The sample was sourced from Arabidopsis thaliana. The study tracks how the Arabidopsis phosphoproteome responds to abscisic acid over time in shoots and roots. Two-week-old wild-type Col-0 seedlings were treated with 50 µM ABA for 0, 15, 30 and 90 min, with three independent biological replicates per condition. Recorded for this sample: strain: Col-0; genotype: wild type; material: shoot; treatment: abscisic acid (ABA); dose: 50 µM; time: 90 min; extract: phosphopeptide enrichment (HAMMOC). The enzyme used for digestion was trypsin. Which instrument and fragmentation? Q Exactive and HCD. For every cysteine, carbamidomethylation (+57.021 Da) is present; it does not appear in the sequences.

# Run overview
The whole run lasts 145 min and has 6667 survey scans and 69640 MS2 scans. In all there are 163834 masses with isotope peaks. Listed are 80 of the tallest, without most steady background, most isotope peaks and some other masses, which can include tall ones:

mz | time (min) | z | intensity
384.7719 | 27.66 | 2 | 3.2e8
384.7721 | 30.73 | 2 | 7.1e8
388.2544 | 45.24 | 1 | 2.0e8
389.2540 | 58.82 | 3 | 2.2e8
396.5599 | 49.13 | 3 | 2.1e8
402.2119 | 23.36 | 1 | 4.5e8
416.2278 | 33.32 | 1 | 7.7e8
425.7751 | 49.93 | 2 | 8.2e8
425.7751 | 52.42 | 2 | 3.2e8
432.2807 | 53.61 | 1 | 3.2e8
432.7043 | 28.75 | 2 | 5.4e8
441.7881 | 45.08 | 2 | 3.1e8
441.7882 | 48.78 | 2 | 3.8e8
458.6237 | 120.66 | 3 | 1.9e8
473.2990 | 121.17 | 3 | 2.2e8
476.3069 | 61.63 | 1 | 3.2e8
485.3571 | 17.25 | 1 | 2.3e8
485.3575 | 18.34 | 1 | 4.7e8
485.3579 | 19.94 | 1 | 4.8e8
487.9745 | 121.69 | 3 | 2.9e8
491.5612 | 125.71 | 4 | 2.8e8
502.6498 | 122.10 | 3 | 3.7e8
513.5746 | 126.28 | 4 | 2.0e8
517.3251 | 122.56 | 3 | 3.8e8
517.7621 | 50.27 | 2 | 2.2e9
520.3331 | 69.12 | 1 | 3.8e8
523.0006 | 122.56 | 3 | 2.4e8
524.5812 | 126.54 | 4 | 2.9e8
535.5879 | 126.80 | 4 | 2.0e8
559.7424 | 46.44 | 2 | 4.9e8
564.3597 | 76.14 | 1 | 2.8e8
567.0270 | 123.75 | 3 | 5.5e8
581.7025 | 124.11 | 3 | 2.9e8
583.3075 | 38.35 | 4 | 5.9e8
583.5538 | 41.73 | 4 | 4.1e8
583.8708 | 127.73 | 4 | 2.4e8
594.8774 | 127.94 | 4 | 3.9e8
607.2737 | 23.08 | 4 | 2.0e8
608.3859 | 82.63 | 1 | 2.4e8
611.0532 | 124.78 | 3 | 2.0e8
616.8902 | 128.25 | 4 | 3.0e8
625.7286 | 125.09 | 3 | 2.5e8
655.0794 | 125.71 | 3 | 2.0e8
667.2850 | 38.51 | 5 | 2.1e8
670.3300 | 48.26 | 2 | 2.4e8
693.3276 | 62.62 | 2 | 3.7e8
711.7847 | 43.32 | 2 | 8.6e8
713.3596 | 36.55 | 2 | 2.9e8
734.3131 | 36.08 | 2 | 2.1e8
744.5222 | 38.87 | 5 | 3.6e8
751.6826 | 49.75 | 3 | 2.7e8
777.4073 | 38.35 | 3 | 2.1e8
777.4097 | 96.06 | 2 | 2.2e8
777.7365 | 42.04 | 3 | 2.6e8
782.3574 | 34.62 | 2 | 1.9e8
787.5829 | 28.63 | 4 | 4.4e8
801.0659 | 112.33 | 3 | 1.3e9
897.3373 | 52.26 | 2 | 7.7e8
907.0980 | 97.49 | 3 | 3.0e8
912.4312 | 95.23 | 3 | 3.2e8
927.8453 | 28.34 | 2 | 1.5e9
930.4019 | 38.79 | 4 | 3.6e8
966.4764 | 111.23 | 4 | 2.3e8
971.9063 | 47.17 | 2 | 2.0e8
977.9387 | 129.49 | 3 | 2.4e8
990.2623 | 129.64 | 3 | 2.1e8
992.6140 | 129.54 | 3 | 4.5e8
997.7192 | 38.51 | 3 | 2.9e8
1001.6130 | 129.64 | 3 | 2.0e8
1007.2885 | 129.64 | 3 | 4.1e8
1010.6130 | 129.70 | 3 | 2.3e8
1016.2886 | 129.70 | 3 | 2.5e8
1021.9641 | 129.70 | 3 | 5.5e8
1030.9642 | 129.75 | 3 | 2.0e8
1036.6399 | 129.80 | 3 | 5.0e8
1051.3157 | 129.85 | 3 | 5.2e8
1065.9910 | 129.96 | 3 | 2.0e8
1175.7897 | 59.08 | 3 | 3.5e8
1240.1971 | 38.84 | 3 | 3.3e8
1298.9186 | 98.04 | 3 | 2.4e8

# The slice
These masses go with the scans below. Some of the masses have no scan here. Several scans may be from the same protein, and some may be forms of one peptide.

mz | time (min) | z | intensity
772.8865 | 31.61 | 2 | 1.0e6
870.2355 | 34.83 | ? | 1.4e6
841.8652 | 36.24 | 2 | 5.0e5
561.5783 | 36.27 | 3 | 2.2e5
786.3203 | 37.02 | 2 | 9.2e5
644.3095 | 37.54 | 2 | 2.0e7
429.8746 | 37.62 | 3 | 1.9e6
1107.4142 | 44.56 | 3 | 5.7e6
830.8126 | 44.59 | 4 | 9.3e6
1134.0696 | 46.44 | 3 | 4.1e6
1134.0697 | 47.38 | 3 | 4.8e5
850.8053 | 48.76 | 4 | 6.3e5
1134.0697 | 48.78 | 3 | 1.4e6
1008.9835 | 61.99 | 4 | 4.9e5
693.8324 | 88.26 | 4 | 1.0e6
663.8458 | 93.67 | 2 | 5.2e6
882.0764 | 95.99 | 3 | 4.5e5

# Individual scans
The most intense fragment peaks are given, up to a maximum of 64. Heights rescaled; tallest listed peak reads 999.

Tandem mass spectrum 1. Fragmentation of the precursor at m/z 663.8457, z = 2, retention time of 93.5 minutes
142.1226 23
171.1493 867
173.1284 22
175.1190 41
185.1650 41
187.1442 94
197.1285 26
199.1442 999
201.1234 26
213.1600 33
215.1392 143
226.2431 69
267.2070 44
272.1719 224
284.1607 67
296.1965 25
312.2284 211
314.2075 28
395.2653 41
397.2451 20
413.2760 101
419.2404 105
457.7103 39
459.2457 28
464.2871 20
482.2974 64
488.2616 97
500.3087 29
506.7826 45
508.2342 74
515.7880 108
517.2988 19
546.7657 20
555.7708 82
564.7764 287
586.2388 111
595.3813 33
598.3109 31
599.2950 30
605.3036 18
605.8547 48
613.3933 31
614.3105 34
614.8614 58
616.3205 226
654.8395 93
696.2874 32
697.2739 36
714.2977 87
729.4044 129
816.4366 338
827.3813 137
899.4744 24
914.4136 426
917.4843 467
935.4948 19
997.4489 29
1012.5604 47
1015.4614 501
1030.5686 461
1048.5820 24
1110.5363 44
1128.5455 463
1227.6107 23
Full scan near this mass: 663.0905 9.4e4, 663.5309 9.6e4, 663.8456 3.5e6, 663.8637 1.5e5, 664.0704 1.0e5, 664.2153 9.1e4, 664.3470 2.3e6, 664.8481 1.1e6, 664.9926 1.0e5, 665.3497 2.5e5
Peptide: VVLTSLQS(+79.97)FPR
Est. probability: 0.99
From: Exocyst complex component SEC5B (SEC5B, F4HWE6)
Peak annotations: 171.1493 a2 | 173.1284 int SL-CO | 175.1190 y1 | 185.1650 int VL-CO | 187.1442 int LT-CO | 197.1285 int LT-H2O | 199.1442 b2 | 201.1234 int SL | 213.1600 int VL | 215.1392 int LT | 272.1719 y2 | 296.1965 int VLT-H2O | 312.2284 b3 | 314.2075 int VLT | 395.2653 b4-H2O | 413.2760 b4 | 419.2404 y3 | 457.7103 y7++ | 459.2457 y8-H3PO4++ | 482.2974 b5-H2O | 488.2616 y4-H3PO4 | 500.3087 b5 | 508.2342 y8++ | 515.7880 y9-H3PO4++ | 555.7708 y9-H2O++ | 564.7764 y9++ | 586.2388 y4 | 595.3813 b6-H2O | 605.3036 y10-H2O++ | 613.3933 b6 | 614.3105 y10++ | 614.8614 precursor-H3PO4++ | 616.3205 y5-H3PO4 | 654.8395 precursor-H2O++ | 696.2874 y5-H2O | 697.2739 y5-NH3 | 714.2977 y5 | 729.4044 y6-H3PO4 | 816.4366 y7-H3PO4 | 827.3813 y6 | 914.4136 y7 | 917.4843 y8-H3PO4 | 997.4489 y8-H2O | 1015.4614 y8 | 1030.5686 y9-H3PO4 | 1110.5363 y9-H2O | 1128.5455 y9 | 1227.6107 y10

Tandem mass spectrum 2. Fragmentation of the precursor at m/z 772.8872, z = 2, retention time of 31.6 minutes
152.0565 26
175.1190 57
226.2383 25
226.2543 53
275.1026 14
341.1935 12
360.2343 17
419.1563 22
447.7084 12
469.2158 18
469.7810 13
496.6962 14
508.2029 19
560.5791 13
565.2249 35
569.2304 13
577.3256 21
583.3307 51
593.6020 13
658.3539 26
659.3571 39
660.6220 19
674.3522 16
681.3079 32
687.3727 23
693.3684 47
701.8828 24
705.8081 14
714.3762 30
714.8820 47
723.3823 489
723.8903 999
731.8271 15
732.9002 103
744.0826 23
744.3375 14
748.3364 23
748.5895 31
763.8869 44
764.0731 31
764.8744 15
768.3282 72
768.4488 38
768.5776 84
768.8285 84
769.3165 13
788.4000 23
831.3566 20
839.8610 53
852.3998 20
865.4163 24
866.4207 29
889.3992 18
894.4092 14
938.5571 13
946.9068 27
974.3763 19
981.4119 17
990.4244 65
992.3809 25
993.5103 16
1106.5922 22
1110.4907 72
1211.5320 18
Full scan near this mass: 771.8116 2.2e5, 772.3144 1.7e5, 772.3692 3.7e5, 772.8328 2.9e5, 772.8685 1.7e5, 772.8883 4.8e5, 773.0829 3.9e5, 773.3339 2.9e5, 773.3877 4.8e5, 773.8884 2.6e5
Peptide: T(+79.97)RTLKGDSQFGVR
Est. probability: 0.65
Not ruled out: TRT(+79.97)LKGDSQFGVR, probability 0.25
From: Exocyst complex component SEC8 (SEC8, Q93YU5)
Peak annotations for the leading candidate: 175.1190 y1 | 341.1935 b3-H3PO4 | 693.3684 y6 | 723.8903 precursor-H3PO4++ | 852.3998 b7 | 865.4163 y8 | 993.5103 y9 | 1106.5922 y10

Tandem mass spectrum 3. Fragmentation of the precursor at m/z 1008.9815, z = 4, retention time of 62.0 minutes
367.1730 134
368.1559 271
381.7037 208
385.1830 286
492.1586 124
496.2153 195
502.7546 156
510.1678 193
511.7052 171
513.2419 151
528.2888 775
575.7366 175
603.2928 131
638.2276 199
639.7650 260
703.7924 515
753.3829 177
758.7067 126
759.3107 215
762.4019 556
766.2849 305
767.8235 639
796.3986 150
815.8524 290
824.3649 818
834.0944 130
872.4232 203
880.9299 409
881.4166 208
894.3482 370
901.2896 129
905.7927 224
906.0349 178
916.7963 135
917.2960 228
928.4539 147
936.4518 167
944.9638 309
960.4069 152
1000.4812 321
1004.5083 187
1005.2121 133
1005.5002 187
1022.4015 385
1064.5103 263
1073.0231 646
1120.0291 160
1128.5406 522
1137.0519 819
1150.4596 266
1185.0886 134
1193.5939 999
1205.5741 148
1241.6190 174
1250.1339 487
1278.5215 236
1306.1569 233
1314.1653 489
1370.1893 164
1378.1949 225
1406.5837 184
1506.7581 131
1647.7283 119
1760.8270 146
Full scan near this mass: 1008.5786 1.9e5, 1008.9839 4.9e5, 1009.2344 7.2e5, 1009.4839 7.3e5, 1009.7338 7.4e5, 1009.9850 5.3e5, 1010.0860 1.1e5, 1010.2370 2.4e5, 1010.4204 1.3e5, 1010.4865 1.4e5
Peptide: M(+15.99)GGTM(+15.99)QQQQQQQQLLQQQQQQMQQLNQPHPQQR
Est. probability: 0.99
From: ABSCISIC ACID-INSENSITIVE 5-like protein 7 (ABF4, Q9M7Q2)
Peak annotations: 381.7037 y6++ | 385.1830 int QQQ | 492.1586 b5-H2O | 502.7546 y8++ | 510.1678 b5 | 513.2419 int QQQQ | 528.2888 y4 | 638.2276 b6 | 762.4019 y6 | 766.2849 b7 | 872.4232 y14-NH3++ | 880.9299 y14++ | 894.3482 b8 | 936.4518 y15-NH3++ | 944.9638 y15++ | 1000.4812 y16-NH3++ | 1004.5083 y8 | 1022.4015 b9 | 1064.5103 y17-NH3++ | 1073.0231 y17++ | 1128.5406 y18-NH3++ | 1137.0519 y18++ | 1150.4596 b10 | 1185.0886 y19-NH3++ | 1193.5939 y19++ | 1241.6190 y20-NH3++ | 1250.1339 y20++ | 1278.5215 b11 | 1314.1653 y21++ | 1378.1949 y22++ | 1406.5837 b12 | 1647.7283 b14

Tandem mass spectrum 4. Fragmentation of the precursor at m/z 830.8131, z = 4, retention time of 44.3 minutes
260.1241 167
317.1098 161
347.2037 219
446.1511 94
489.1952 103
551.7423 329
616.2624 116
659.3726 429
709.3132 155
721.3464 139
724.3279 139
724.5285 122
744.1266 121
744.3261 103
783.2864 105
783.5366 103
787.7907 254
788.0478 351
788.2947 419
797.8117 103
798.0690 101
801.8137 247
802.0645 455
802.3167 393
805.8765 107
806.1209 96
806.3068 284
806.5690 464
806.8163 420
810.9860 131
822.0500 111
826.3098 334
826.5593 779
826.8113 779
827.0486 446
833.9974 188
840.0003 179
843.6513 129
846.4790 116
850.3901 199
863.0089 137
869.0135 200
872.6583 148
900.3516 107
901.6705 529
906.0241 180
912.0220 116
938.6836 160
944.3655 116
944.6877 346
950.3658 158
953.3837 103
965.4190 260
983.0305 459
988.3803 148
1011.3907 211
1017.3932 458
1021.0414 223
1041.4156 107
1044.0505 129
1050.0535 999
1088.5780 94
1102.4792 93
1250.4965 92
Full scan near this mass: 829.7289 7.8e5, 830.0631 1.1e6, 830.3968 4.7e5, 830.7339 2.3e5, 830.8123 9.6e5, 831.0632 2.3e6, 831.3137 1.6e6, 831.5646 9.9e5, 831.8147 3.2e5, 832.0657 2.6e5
Peptide: TASNDES(+79.97)SSFDGHDEEDSVEHDESTADTAR
Est. probability: 0.30
Not ruled out: TASNDESS(+79.97)SFDGHDEEDSVEHDESTADTAR, probability 0.25; TASNDESSS(+79.97)FDGHDEEDSVEHDESTADTAR, probability 0.25
From: Exocyst complex component SEC8 (SEC8, Q93YU5)
Peak annotations for the leading candidate: 260.1241 b3 | 317.1098 int SND | 347.2037 y3 | 446.1511 int SNDE | 489.1952 b5 | 551.7423 y10++ | 616.2624 y11++ | 709.3132 y13++ | 721.3464 y7 | 787.7907 y28++++ | 788.0478 y28++++ isotope | 788.2947 y28++++ 2nd isotope | 826.3098 precursor-H2O++++ | 826.5593 precursor-NH3++++ | 826.8113 precursor-NH3++++ isotope | 850.3901 y8 | 901.6705 y24+++ | 944.6877 y25+++ | 953.3837 y17++ | 965.4190 y9 | 983.0305 y26+++ | 1021.0414 y27+++ | 1041.4156 y19-H2O++ | 1050.0535 y28+++ | 1102.4792 y10

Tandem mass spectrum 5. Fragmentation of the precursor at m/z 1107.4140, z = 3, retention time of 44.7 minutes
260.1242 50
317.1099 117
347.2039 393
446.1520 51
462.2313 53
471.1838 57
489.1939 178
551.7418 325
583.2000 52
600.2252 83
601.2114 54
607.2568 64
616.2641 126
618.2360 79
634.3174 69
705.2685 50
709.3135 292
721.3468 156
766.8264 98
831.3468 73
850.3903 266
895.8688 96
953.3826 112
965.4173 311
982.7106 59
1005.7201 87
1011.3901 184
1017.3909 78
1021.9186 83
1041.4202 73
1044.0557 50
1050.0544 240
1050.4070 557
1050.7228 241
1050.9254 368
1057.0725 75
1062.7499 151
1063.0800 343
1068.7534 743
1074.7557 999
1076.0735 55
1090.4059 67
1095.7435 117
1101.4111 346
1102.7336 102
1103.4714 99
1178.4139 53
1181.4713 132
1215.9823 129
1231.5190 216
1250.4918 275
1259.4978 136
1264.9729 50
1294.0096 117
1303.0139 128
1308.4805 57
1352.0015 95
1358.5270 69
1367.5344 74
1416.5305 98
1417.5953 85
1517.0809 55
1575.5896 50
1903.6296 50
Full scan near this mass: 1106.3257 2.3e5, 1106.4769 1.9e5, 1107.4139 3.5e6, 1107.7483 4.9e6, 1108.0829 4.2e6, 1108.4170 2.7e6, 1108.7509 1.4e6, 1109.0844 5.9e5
Peptide: TASNDESSS(+79.97)FDGHDEEDSVEHDESTADTAR
Est. probability: 0.98
From: Exocyst complex component SEC8 (SEC8, Q93YU5)
Peak annotations: 260.1242 b3 | 317.1099 int SND | 347.2039 y3 | 446.1520 int SNDE | 462.2313 y4 | 471.1838 b5-H2O | 489.1939 b5 | 551.7418 y10++ | 600.2252 b6-H2O | 601.2114 b6-NH3 | 607.2568 y11-H2O++ | 616.2641 y11++ | 618.2360 b6 | 634.3174 y6 | 705.2685 b7 | 709.3135 y13++ | 721.3468 y7 | 766.8264 y14++ | 831.3468 y15++ | 850.3903 y8 | 895.8688 y16++ | 953.3826 y17++ | 965.4173 y9 | 1021.9186 y18++ | 1041.4202 y19-H2O++ | 1050.0544 y28+++ | 1074.7557 precursor-H3PO4+++ | 1101.4111 precursor-H2O+++ | 1178.4139 b21++ | 1181.4713 y21++ | 1215.9823 y22-H3PO4++ | 1231.5190 y11 | 1259.4978 y23-H3PO4++ | 1264.9729 y22++ | 1303.0139 y24-H3PO4++ | 1308.4805 y23++ | 1352.0015 y24++ | 1367.5344 y25-H3PO4++ | 1416.5305 y25++ | 1903.6296 b17

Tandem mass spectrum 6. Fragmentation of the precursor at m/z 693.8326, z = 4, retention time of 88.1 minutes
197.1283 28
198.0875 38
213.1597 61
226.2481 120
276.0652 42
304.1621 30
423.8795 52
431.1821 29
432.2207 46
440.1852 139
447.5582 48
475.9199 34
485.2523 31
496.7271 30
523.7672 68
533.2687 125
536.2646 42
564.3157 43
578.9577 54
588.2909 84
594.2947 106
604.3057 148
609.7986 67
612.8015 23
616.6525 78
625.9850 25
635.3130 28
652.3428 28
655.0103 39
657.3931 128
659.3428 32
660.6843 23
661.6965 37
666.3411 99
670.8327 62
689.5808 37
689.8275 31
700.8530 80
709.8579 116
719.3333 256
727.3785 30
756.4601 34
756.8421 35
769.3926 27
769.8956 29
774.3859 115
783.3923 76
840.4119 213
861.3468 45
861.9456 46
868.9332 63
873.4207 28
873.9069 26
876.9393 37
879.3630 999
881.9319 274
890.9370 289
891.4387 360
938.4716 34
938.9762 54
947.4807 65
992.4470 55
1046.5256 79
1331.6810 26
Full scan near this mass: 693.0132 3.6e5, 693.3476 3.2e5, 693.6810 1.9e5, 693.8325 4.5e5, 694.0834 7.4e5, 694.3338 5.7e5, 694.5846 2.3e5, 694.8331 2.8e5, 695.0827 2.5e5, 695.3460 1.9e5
Peptide: KYGVENVSGHFISFNTICDATQER
Est. probability: 0.99
From: 4-hydroxy-3-methylbut-2-enyl diphosphate reductase, chloroplastic (ISPH, Q94B35)
Peak annotations: 276.0652 int CD | 304.1621 y2 | 431.1821 y7-H2O++ | 432.2207 y3 | 440.1852 y7++ | 485.2523 int HFIS | 496.7271 y8++ | 533.2687 y4 | 536.2646 b10++ | 594.2947 b16+++ | 604.3057 y5 | 609.7986 b11++ | 666.3411 b12++ | 689.5808 precursor-NH3++++ | 689.8275 precursor-NH3++++ isotope | 700.8530 b13-H2O++ | 709.8579 b13++ | 719.3333 y6 | 774.3859 b14-H2O++ | 783.3923 b14++ | 840.4119 b15++ | 861.3468 y7-H2O | 879.3630 y7 | 881.9319 b16-H2O++ | 890.9370 b16++ | 891.4387 b16++ isotope | 938.4716 b17-H2O++ | 938.9762 b17-H2O++ isotope | 947.4807 b17++ | 992.4470 y8 | 1331.6810 b12

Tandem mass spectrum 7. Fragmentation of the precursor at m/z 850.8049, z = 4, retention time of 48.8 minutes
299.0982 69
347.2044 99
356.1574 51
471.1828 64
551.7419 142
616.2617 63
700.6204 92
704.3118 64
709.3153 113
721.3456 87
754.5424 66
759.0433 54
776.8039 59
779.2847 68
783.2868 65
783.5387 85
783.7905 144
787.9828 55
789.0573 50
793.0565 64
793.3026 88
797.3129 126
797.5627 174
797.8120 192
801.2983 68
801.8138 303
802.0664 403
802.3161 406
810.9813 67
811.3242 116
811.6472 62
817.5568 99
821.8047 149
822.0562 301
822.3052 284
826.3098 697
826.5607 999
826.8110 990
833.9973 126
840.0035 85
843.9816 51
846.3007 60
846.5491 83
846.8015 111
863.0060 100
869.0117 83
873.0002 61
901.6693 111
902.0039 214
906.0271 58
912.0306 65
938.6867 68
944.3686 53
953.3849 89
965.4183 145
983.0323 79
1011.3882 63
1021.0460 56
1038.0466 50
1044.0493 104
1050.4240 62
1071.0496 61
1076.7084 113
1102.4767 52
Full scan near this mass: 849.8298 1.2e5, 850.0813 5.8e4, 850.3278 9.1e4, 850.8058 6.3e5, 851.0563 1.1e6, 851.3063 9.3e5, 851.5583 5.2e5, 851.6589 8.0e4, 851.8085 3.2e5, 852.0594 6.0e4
Peptide: TAS(+79.97)NDES(+79.97)SSFDGHDEEDSVEHDESTADTAR
Est. probability: 0.15
Not ruled out: TAS(+79.97)NDESSS(+79.97)FDGHDEEDSVEHDESTADTAR, probability 0.15; TAS(+79.97)NDESS(+79.97)SFDGHDEEDSVEHDESTADTAR, probability 0.15; TASNDESS(+79.97)S(+79.97)FDGHDEEDSVEHDESTADTAR, probability 0.10
From: Exocyst complex component SEC8 (SEC8, Q93YU5), if the peptide is right
Peak annotations for the leading candidate: 347.2044 y3 | 356.1574 b4-H3PO4 | 471.1828 b5-H3PO4 | 551.7419 y10++ | 616.2617 y11++ | 700.6204 y19+++ | 709.3153 y13++ | 721.3456 y7 | 787.9828 y21+++ | 826.3098 precursor-H3PO4++++ | 826.5607 precursor-H3PO4++++ isotope | 826.8110 precursor-H3PO4++++ 2nd isotope | 846.3007 precursor-H2O++++ | 846.5491 precursor-NH3++++ | 846.8015 precursor-NH3++++ isotope | 901.6693 y24+++ | 902.0039 y24+++ isotope | 953.3849 y17++ | 965.4183 y9 | 983.0323 y26+++ | 1021.0460 y27+++ | 1050.4240 y19++ | 1076.7084 y28+++ | 1102.4767 y10

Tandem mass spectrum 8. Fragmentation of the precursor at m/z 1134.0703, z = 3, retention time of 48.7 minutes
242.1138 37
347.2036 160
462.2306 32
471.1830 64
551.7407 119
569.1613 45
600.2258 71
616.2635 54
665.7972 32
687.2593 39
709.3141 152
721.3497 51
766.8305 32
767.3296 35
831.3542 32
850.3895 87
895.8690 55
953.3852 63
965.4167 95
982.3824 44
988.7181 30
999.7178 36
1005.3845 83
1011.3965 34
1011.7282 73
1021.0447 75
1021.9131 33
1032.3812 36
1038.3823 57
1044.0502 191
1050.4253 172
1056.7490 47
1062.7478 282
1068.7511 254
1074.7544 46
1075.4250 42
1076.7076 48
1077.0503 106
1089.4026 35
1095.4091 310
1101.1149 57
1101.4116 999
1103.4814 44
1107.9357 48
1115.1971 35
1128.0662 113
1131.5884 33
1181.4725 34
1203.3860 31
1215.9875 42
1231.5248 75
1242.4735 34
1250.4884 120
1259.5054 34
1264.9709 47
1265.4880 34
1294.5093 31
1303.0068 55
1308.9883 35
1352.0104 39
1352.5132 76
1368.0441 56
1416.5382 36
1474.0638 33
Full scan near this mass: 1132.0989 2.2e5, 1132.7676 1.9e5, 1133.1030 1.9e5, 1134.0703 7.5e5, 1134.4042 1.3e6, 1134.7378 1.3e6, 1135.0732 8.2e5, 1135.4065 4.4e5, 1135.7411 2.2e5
Compared with scan 5, the neutral mass is about 79.97 Da heavier. Shared peaks include scan 5's y15++, y16++, y17++, y18++, y21++, y22++, y24++ and y25++. Moved by the same mass, divided by the ion's charge: scan 5's b5 to 569.1613, y28+++ to 1076.7076.
Peptide: TAS(+79.97)NDESSS(+79.97)FDGHDEEDSVEHDESTADTAR
Est. probability: 0.75
Not ruled out: T(+79.97)ASNDESSS(+79.97)FDGHDEEDSVEHDESTADTAR, probability 0.20
From: Exocyst complex component SEC8 (SEC8, Q93YU5)
Peak annotations for the leading candidate: 242.1138 b3-H3PO4 | 347.2036 y3 | 462.2306 y4 | 471.1830 b5-H3PO4 | 551.7407 y10++ | 569.1613 b5 | 600.2258 b6-H3PO4 | 616.2635 y11++ | 665.7972 y12++ | 687.2593 b7-H3PO4 | 709.3141 y13++ | 721.3497 y7 | 766.8305 y14++ | 767.3296 y14++ isotope | 831.3542 y15++ | 850.3895 y8 | 895.8690 y16++ | 953.3852 y17++ | 965.4167 y9 | 1021.0447 y27+++ | 1021.9131 y18++ | 1050.4253 y19++ | 1076.7076 y28+++ | 1077.0503 y28+++ isotope | 1101.4116 precursor-H3PO4+++ | 1107.9357 y20++ | 1128.0662 precursor-H2O+++ | 1181.4725 y21++ | 1203.3860 b11-H3PO4 | 1215.9875 y22-H3PO4++ | 1231.5248 y11 | 1259.5054 y23-H3PO4++ | 1264.9709 y22++ | 1303.0068 y24-H3PO4++ | 1352.0104 y24++ | 1352.5132 y24++ isotope | 1416.5382 y25++

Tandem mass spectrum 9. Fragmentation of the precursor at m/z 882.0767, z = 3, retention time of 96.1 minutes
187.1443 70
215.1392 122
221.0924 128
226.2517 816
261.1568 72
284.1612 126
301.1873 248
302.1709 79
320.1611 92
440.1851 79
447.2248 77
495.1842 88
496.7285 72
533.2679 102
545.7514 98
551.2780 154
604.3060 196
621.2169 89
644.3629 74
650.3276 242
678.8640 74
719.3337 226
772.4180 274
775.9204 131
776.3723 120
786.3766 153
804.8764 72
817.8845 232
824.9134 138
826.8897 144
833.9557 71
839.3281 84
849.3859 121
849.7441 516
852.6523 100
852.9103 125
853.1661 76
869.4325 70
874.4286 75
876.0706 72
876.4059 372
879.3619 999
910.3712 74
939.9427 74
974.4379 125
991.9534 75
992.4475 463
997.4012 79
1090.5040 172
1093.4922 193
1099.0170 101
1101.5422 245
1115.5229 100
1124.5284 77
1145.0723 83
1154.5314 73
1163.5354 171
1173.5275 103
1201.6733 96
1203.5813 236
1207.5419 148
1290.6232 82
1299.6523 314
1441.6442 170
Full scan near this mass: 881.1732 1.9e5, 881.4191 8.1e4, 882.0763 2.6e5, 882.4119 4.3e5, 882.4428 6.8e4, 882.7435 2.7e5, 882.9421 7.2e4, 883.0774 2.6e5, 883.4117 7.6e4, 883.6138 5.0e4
Compared with scan 6, this peptide measures about 128.09 Da lighter. Shared peaks include that scan's y4, y5, y6, y7, y7++, y8 and y8++. Moved by the same mass, divided by the ion's charge: scan 6's b11++ to 545.7514 (b10++ here), b12 to 1203.5813 (b11 here), b15++ to 776.3723 (b14++ here), b16++ to 826.8897 (b15++ here).
Peptide: YGVENVSGHFISFNTICDATQER
Est. probability: 0.99
From: 4-hydroxy-3-methylbut-2-enyl diphosphate reductase, chloroplastic (ISPH, Q94B35)
Peak annotations: 187.1443 int TI-CO | 215.1392 int TI | 221.0924 b2 | 320.1611 b3 | 440.1851 y7++ | 496.7285 y8++ | 533.2679 y4 | 545.7514 b10++ | 604.3060 y5 | 719.3337 y6 | 776.3723 b14++ | 817.8845 b15-H2O++ | 826.8897 b15++ | 874.4286 b16-H2O++ | 876.0706 precursor-H2O+++ | 876.4059 precursor-NH3+++ | 879.3619 y7 | 974.4379 y8-H2O | 991.9534 y17++ | 992.4475 y8 | 1090.5040 b10 | 1093.4922 y9 | 1154.5314 y20-NH3++ | 1203.5813 b11 | 1207.5419 y10 | 1290.6232 b12 | 1441.6442 y12

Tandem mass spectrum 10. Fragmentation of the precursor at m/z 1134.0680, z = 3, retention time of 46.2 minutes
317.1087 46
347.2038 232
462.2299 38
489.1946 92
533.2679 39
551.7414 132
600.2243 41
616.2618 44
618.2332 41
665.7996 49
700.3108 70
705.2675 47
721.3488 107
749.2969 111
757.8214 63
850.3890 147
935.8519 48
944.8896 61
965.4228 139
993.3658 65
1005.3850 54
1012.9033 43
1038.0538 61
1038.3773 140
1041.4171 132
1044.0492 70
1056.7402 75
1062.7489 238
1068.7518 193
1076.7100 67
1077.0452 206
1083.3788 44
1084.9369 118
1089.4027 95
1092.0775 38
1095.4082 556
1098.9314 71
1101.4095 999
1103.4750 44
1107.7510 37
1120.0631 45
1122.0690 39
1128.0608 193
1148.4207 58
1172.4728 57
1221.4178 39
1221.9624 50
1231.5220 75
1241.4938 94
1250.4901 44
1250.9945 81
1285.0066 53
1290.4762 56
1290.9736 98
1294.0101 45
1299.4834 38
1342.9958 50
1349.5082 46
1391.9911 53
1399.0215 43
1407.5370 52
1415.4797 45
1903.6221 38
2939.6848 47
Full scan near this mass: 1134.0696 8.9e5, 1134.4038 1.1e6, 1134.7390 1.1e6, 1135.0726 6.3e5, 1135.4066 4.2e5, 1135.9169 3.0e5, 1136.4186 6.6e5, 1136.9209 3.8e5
Relative to scan 5, this peptide measures about 79.96 Da heavier. The peaks in common include that scan's y3, y4, y7, y8, y9, y10++, y11 and y11++. Moved by the same mass, divided by the ion's charge: that scan's y13++ to 749.2969, y16++ to 935.8519, y17++ to 993.3658, y24++ to 1391.9911, y28+++ to 1076.7100.
Peptide: TASNDESS(+79.97)SFDGHDEEDS(+79.97)VEHDESTADTAR
Est. probability: 0.50
Not ruled out: TASNDESSS(+79.97)FDGHDEEDS(+79.97)VEHDESTADTAR, probability 0.50
From: Exocyst complex component SEC8 (SEC8, Q93YU5)
Peak annotations for the leading candidate: 317.1087 int SND | 347.2038 y3 | 462.2299 y4 | 489.1946 b5 | 533.2679 y5 | 551.7414 y10++ | 600.2243 b6-H2O | 616.2618 y11++ | 618.2332 b6 | 665.7996 y12++ | 700.3108 y13-H3PO4++ | 705.2675 b7 | 721.3488 y7 | 749.2969 y13++ | 757.8214 y14-H3PO4++ | 850.3890 y8 | 935.8519 y16++ | 965.4228 y9 | 993.3658 y17++ | 1012.9033 y18-H3PO4++ | 1041.4171 y19-H3PO4++ | 1076.7100 y28+++ | 1077.0452 y28+++ isotope | 1098.9314 y20-H3PO4++ | 1101.4095 precursor-H3PO4+++ | 1128.0608 precursor-H2O+++ | 1172.4728 y21-H3PO4++ | 1231.5220 y11 | 1299.4834 y23-H3PO4++ | 1342.9958 y24-H3PO4++ | 1391.9911 y24++ | 1407.5370 y25-H3PO4++ | 1415.4797 b13 | 1903.6221 b17

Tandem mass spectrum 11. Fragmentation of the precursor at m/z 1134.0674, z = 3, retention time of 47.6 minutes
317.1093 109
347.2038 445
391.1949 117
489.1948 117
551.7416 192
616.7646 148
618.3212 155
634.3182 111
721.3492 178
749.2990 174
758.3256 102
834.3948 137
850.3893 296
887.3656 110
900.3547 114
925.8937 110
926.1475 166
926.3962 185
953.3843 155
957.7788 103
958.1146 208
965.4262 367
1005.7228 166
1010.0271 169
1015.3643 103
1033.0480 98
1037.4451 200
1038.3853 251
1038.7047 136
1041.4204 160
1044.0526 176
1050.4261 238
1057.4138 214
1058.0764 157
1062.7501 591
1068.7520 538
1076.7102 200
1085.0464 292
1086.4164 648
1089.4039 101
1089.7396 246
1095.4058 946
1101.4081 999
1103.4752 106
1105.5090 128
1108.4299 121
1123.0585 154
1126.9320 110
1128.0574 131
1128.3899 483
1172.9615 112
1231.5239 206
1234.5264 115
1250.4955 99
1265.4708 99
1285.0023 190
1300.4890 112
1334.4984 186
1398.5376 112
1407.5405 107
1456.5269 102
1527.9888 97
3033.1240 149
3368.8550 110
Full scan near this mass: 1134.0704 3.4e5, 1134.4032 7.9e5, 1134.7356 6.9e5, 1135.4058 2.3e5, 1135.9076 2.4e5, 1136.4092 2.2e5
Peptide: TASNDES(+79.97)S(+79.97)SFDGHDEEDSVEHDESTADTAR
Est. probability: 0.20
Not ruled out: TASNDES(+79.97)SS(+79.97)FDGHDEEDSVEHDESTADTAR, probability 0.15; TASNDESS(+79.97)S(+79.97)FDGHDEEDSVEHDESTADTAR, probability 0.15; TASNDES(+79.97)SSFDGHDEEDS(+79.97)VEHDESTADTAR, probability 0.15
From: Exocyst complex component SEC8 (SEC8, Q93YU5), if the peptide is right
Peak annotations for the leading candidate: 317.1093 int SND | 347.2038 y3 | 489.1948 b5 | 551.7416 y10++ | 634.3182 y6 | 721.3492 y7 | 758.3256 y14-NH3++ | 850.3893 y8 | 887.3656 y16-NH3++ | 953.3843 y17++ | 965.4262 y9 | 1041.4204 y19-H2O++ | 1050.4261 y19++ | 1076.7102 y28+++ | 1101.4081 precursor-H3PO4+++ | 1128.0574 precursor-H2O+++ | 1128.3899 precursor-NH3+++ | 1172.9615 y21-NH3++ | 1231.5239 y11 | 1456.5269 y25++

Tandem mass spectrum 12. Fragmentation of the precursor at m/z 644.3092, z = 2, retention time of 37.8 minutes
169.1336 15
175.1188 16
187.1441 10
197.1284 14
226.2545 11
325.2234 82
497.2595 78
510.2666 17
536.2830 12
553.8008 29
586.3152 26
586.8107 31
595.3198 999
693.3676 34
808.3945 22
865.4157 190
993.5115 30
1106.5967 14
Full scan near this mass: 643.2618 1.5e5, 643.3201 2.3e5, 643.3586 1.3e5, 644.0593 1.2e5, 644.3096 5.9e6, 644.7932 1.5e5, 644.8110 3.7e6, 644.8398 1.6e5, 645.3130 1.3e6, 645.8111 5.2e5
Peptide: T(+79.97)LKGDSQFGVR
Est. probability: 0.99
From: Exocyst complex component SEC8 (SEC8, Q93YU5)
Peak annotations: 175.1188 y1 | 197.1284 b2-H3PO4 | 325.2234 b3-H3PO4 | 497.2595 y9++ | 553.8008 y10++ | 595.3198 precursor-H3PO4++ | 693.3676 y6 | 808.3945 y7 | 865.4157 y8 | 993.5115 y9 | 1106.5967 y10

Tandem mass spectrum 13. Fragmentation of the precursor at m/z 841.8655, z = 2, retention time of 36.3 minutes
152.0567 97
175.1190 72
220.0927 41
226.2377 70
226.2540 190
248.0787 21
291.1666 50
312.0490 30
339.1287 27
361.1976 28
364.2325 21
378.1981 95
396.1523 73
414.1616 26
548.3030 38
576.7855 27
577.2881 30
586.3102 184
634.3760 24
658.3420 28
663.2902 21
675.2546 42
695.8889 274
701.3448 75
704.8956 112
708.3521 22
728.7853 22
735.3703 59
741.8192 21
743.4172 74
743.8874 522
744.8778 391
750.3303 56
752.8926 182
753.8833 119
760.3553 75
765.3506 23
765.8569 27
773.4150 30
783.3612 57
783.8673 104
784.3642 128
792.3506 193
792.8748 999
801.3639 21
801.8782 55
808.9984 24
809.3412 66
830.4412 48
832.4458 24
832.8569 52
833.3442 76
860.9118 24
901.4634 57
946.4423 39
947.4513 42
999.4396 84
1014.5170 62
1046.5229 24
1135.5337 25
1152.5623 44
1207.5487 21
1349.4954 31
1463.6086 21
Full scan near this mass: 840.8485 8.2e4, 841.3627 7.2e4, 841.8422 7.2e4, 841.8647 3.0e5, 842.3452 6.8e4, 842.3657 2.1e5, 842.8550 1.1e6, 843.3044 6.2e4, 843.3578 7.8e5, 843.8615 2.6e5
Peptide: LLHNRS(+79.97)ES(+79.97)PQWR
Est. probability: 0.95
From: L10-interacting MYB domain-containing protein (LIMYB, Q9FFJ8)
Peak annotations: 175.1190 y1 | 361.1976 y2 | 364.2325 b3 | 586.3102 y4 | 634.3760 b5 | 728.7853 y10++ | 783.3612 b6-H2O | 792.8748 precursor-H3PO4++ | 801.3639 b6 | 832.4458 b7-H3PO4 | 832.8569 precursor-H2O++ | 833.3442 precursor-NH3++ | 999.4396 b8-H3PO4

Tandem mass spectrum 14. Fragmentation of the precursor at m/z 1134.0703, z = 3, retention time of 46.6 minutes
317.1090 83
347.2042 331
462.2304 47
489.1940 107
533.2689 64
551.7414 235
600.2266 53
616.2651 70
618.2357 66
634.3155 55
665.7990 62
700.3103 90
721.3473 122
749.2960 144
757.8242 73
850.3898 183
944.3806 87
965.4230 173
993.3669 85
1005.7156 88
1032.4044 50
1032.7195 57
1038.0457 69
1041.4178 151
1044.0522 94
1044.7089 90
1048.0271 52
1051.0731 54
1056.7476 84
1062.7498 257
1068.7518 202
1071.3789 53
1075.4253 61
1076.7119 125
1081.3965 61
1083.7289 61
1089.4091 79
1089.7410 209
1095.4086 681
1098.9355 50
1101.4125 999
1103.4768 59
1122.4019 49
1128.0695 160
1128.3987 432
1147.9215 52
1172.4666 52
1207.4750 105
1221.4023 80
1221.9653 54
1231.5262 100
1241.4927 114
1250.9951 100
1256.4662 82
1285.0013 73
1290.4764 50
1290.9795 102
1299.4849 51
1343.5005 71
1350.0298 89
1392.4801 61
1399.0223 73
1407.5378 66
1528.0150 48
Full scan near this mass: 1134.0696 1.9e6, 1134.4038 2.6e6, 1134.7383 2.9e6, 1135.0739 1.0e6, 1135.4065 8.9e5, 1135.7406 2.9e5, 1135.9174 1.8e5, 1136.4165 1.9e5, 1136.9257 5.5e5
Peptide: TASNDESS(+79.97)SFDGHDEEDS(+79.97)VEHDESTADTAR
Est. probability: 0.50
Not ruled out: TASNDESSS(+79.97)FDGHDEEDS(+79.97)VEHDESTADTAR, probability 0.40; TASNDES(+79.97)SSFDGHDEEDS(+79.97)VEHDESTADTAR, probability 0.10
From: Exocyst complex component SEC8 (SEC8, Q93YU5)
Peak annotations for the leading candidate: 317.1090 int SND | 347.2042 y3 | 462.2304 y4 | 489.1940 b5 | 533.2689 y5 | 551.7414 y10++ | 600.2266 b6-H2O | 616.2651 y11++ | 618.2357 b6 | 634.3155 y6 | 665.7990 y12++ | 700.3103 y13-H3PO4++ | 721.3473 y7 | 749.2960 y13++ | 757.8242 y14-H3PO4++ | 850.3898 y8 | 944.3806 y17-H3PO4++ | 965.4230 y9 | 993.3669 y17++ | 1041.4178 y19-H3PO4++ | 1076.7119 y28+++ | 1081.3965 y19-H2O++ | 1098.9355 y20-H3PO4++ | 1101.4125 precursor-H3PO4+++ | 1128.0695 precursor-H2O+++ | 1128.3987 precursor-NH3+++ | 1147.9215 y20++ | 1172.4666 y21-H3PO4++ | 1221.4023 b11 | 1231.5262 y11 | 1256.4662 y22-NH3++ | 1299.4849 y23-H3PO4++

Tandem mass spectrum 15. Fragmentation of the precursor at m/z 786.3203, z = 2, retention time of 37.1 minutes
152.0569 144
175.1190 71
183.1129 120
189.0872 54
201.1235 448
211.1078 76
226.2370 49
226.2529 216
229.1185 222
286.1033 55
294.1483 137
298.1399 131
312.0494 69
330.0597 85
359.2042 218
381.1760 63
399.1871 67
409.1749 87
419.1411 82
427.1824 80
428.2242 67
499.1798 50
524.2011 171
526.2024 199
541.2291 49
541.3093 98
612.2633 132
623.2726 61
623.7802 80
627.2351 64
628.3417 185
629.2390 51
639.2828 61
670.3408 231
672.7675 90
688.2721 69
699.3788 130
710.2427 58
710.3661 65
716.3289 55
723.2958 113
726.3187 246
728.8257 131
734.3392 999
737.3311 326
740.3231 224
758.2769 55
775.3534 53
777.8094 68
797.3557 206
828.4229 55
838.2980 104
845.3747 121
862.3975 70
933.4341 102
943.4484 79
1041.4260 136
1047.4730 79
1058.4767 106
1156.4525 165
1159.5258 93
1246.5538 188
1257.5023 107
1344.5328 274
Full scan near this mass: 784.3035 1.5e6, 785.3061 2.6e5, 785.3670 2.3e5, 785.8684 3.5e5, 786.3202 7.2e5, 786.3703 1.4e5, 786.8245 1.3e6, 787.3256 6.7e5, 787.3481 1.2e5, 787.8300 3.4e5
Peptide: IDS(+79.97)ENAQPLDDM(+15.99)K
Est. probability: 0.99
From: L10-interacting MYB domain-containing protein (LIMYB, Q9FFJ8)
Peak annotations: 201.1235 a2 | 211.1078 b2-H2O | 229.1185 b2 | 294.1483 y2 | 298.1399 b3-H3PO4 | 409.1749 y3 | 427.1824 b4-H3PO4 | 524.2011 y4 | 541.2291 b5-H3PO4 | 612.2633 b6-H3PO4 | 623.2726 y11-H3PO4++ | 623.7802 y11-H3PO4++ isotope | 670.3408 y6-CH4SO | 710.2427 b6 | 716.3289 y6-H2O | 734.3392 y6 | 737.3311 precursor-H3PO4++ | 740.3231 b7-H3PO4 | 777.8094 precursor-NH3++ | 838.2980 b7 | 845.3747 y7-NH3 | 862.3975 y7 | 933.4341 y8 | 1047.4730 y9

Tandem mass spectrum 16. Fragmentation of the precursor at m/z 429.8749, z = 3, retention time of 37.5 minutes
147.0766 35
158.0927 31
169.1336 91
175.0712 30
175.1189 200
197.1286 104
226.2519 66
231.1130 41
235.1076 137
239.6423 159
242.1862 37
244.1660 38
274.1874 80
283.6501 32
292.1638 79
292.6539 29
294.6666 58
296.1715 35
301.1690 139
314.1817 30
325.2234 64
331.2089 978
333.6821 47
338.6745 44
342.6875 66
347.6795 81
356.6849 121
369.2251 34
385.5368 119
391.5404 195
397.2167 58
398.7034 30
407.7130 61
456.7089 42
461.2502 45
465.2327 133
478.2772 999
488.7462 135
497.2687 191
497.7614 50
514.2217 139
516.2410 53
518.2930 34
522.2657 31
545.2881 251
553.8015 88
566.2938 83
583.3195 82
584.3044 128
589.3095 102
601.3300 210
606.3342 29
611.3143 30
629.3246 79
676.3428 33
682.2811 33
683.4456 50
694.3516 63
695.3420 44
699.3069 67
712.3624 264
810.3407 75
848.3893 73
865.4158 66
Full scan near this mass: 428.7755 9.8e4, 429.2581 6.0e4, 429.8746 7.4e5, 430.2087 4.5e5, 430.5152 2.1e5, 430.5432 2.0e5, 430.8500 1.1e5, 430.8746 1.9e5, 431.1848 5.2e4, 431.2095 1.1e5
Same neutral mass as scan 12, at another charge and at about the same time. Recurring here: that scan's y1, y8 and y10++.
Peptide: T(+79.97)LKGDSQFGVR
Est. probability: 0.99
From: Exocyst complex component SEC8 (SEC8, Q93YU5)
Peak annotations: 158.0927 y1-NH3 | 175.1189 y1 | 197.1286 b2-H3PO4 | 239.6423 y4++ | 242.1862 int LK | 274.1874 y2 | 292.6539 b6-H3PO4++ | 314.1817 y3-NH3 | 325.2234 b3-H3PO4 | 331.2089 y3 | 338.6745 y6-NH3++ | 356.6849 b7-H3PO4++ | 397.2167 precursor-H3PO4+++ | 461.2502 y4-NH3 | 478.2772 y4 | 488.7462 y9-NH3++ | 545.2881 y10-NH3++ | 553.8015 y10++ | 584.3044 b6-H3PO4 | 589.3095 y5-NH3 | 606.3342 y5 | 676.3428 y6-NH3 | 682.2811 b6 | 712.3624 b7-H3PO4 | 810.3407 b7 | 848.3893 y8-NH3 | 865.4158 y8

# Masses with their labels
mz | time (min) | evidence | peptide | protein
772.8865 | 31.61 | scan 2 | T(+79.97)RTLKGDSQFGVR (site uncertain) | SEC8
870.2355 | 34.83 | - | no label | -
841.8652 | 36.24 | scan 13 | LLHNRS(+79.97)ES(+79.97)PQWR | LIMYB
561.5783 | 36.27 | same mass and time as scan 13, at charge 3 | LLHNRS(+79.97)ES(+79.97)PQWR | LIMYB
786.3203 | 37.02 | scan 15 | IDS(+79.97)ENAQPLDDM(+15.99)K | LIMYB
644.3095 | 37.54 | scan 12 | T(+79.97)LKGDSQFGVR | SEC8
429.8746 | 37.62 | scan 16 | T(+79.97)LKGDSQFGVR | SEC8
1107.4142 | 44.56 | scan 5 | TASNDESSS(+79.97)FDGHDEEDSVEHDESTADTAR | SEC8
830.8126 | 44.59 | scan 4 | TASNDES(+79.97)SSFDGHDEEDSVEHDESTADTAR (site uncertain) | SEC8
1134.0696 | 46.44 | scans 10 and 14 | TASNDESS(+79.97)SFDGHDEEDS(+79.97)VEHDESTADTAR (site uncertain) | SEC8
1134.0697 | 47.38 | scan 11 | TASNDES(+79.97)S(+79.97)SFDGHDEEDSVEHDESTADTAR (only a guess) | SEC8, if the peptide is right
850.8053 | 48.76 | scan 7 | TAS(+79.97)NDES(+79.97)SSFDGHDEEDSVEHDESTADTAR (only a guess) | SEC8, if the peptide is right
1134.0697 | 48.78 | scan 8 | TAS(+79.97)NDESSS(+79.97)FDGHDEEDSVEHDESTADTAR (site uncertain) | SEC8
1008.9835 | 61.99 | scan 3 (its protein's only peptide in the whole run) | M(+15.99)GGTM(+15.99)QQQQQQQQLLQQQQQQMQQLNQPHPQQR | ABF4 (rests on one peptide)
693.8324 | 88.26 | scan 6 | KYGVENVSGHFISFNTICDATQER | ISPH
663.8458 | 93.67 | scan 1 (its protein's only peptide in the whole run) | VVLTSLQS(+79.97)FPR | SEC5B (rests on one peptide)
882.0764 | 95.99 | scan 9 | YGVENVSGHFISFNTICDATQER | ISPH

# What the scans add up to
- Scans 2, 4, 5, 8, 10, 12, 14 and 16: 3 peptides of Exocyst complex component SEC8 (SEC8, Q93YU5). These scans cover residues 248-260 and 269-298 of its 1053 residues. Scans 7 and 11 may belong here too.
- Scans 6 and 9: 2 peptides of 4-hydroxy-3-methylbut-2-enyl diphosphate reductase, chloroplastic (ISPH, Q94B35). These scans cover residues 333-356 of its 466 residues.
- Scans 13 and 15: 2 peptides of L10-interacting MYB domain-containing protein (LIMYB, Q9FFJ8). These scans cover residues 308-319 and 349-361 of its 449 residues.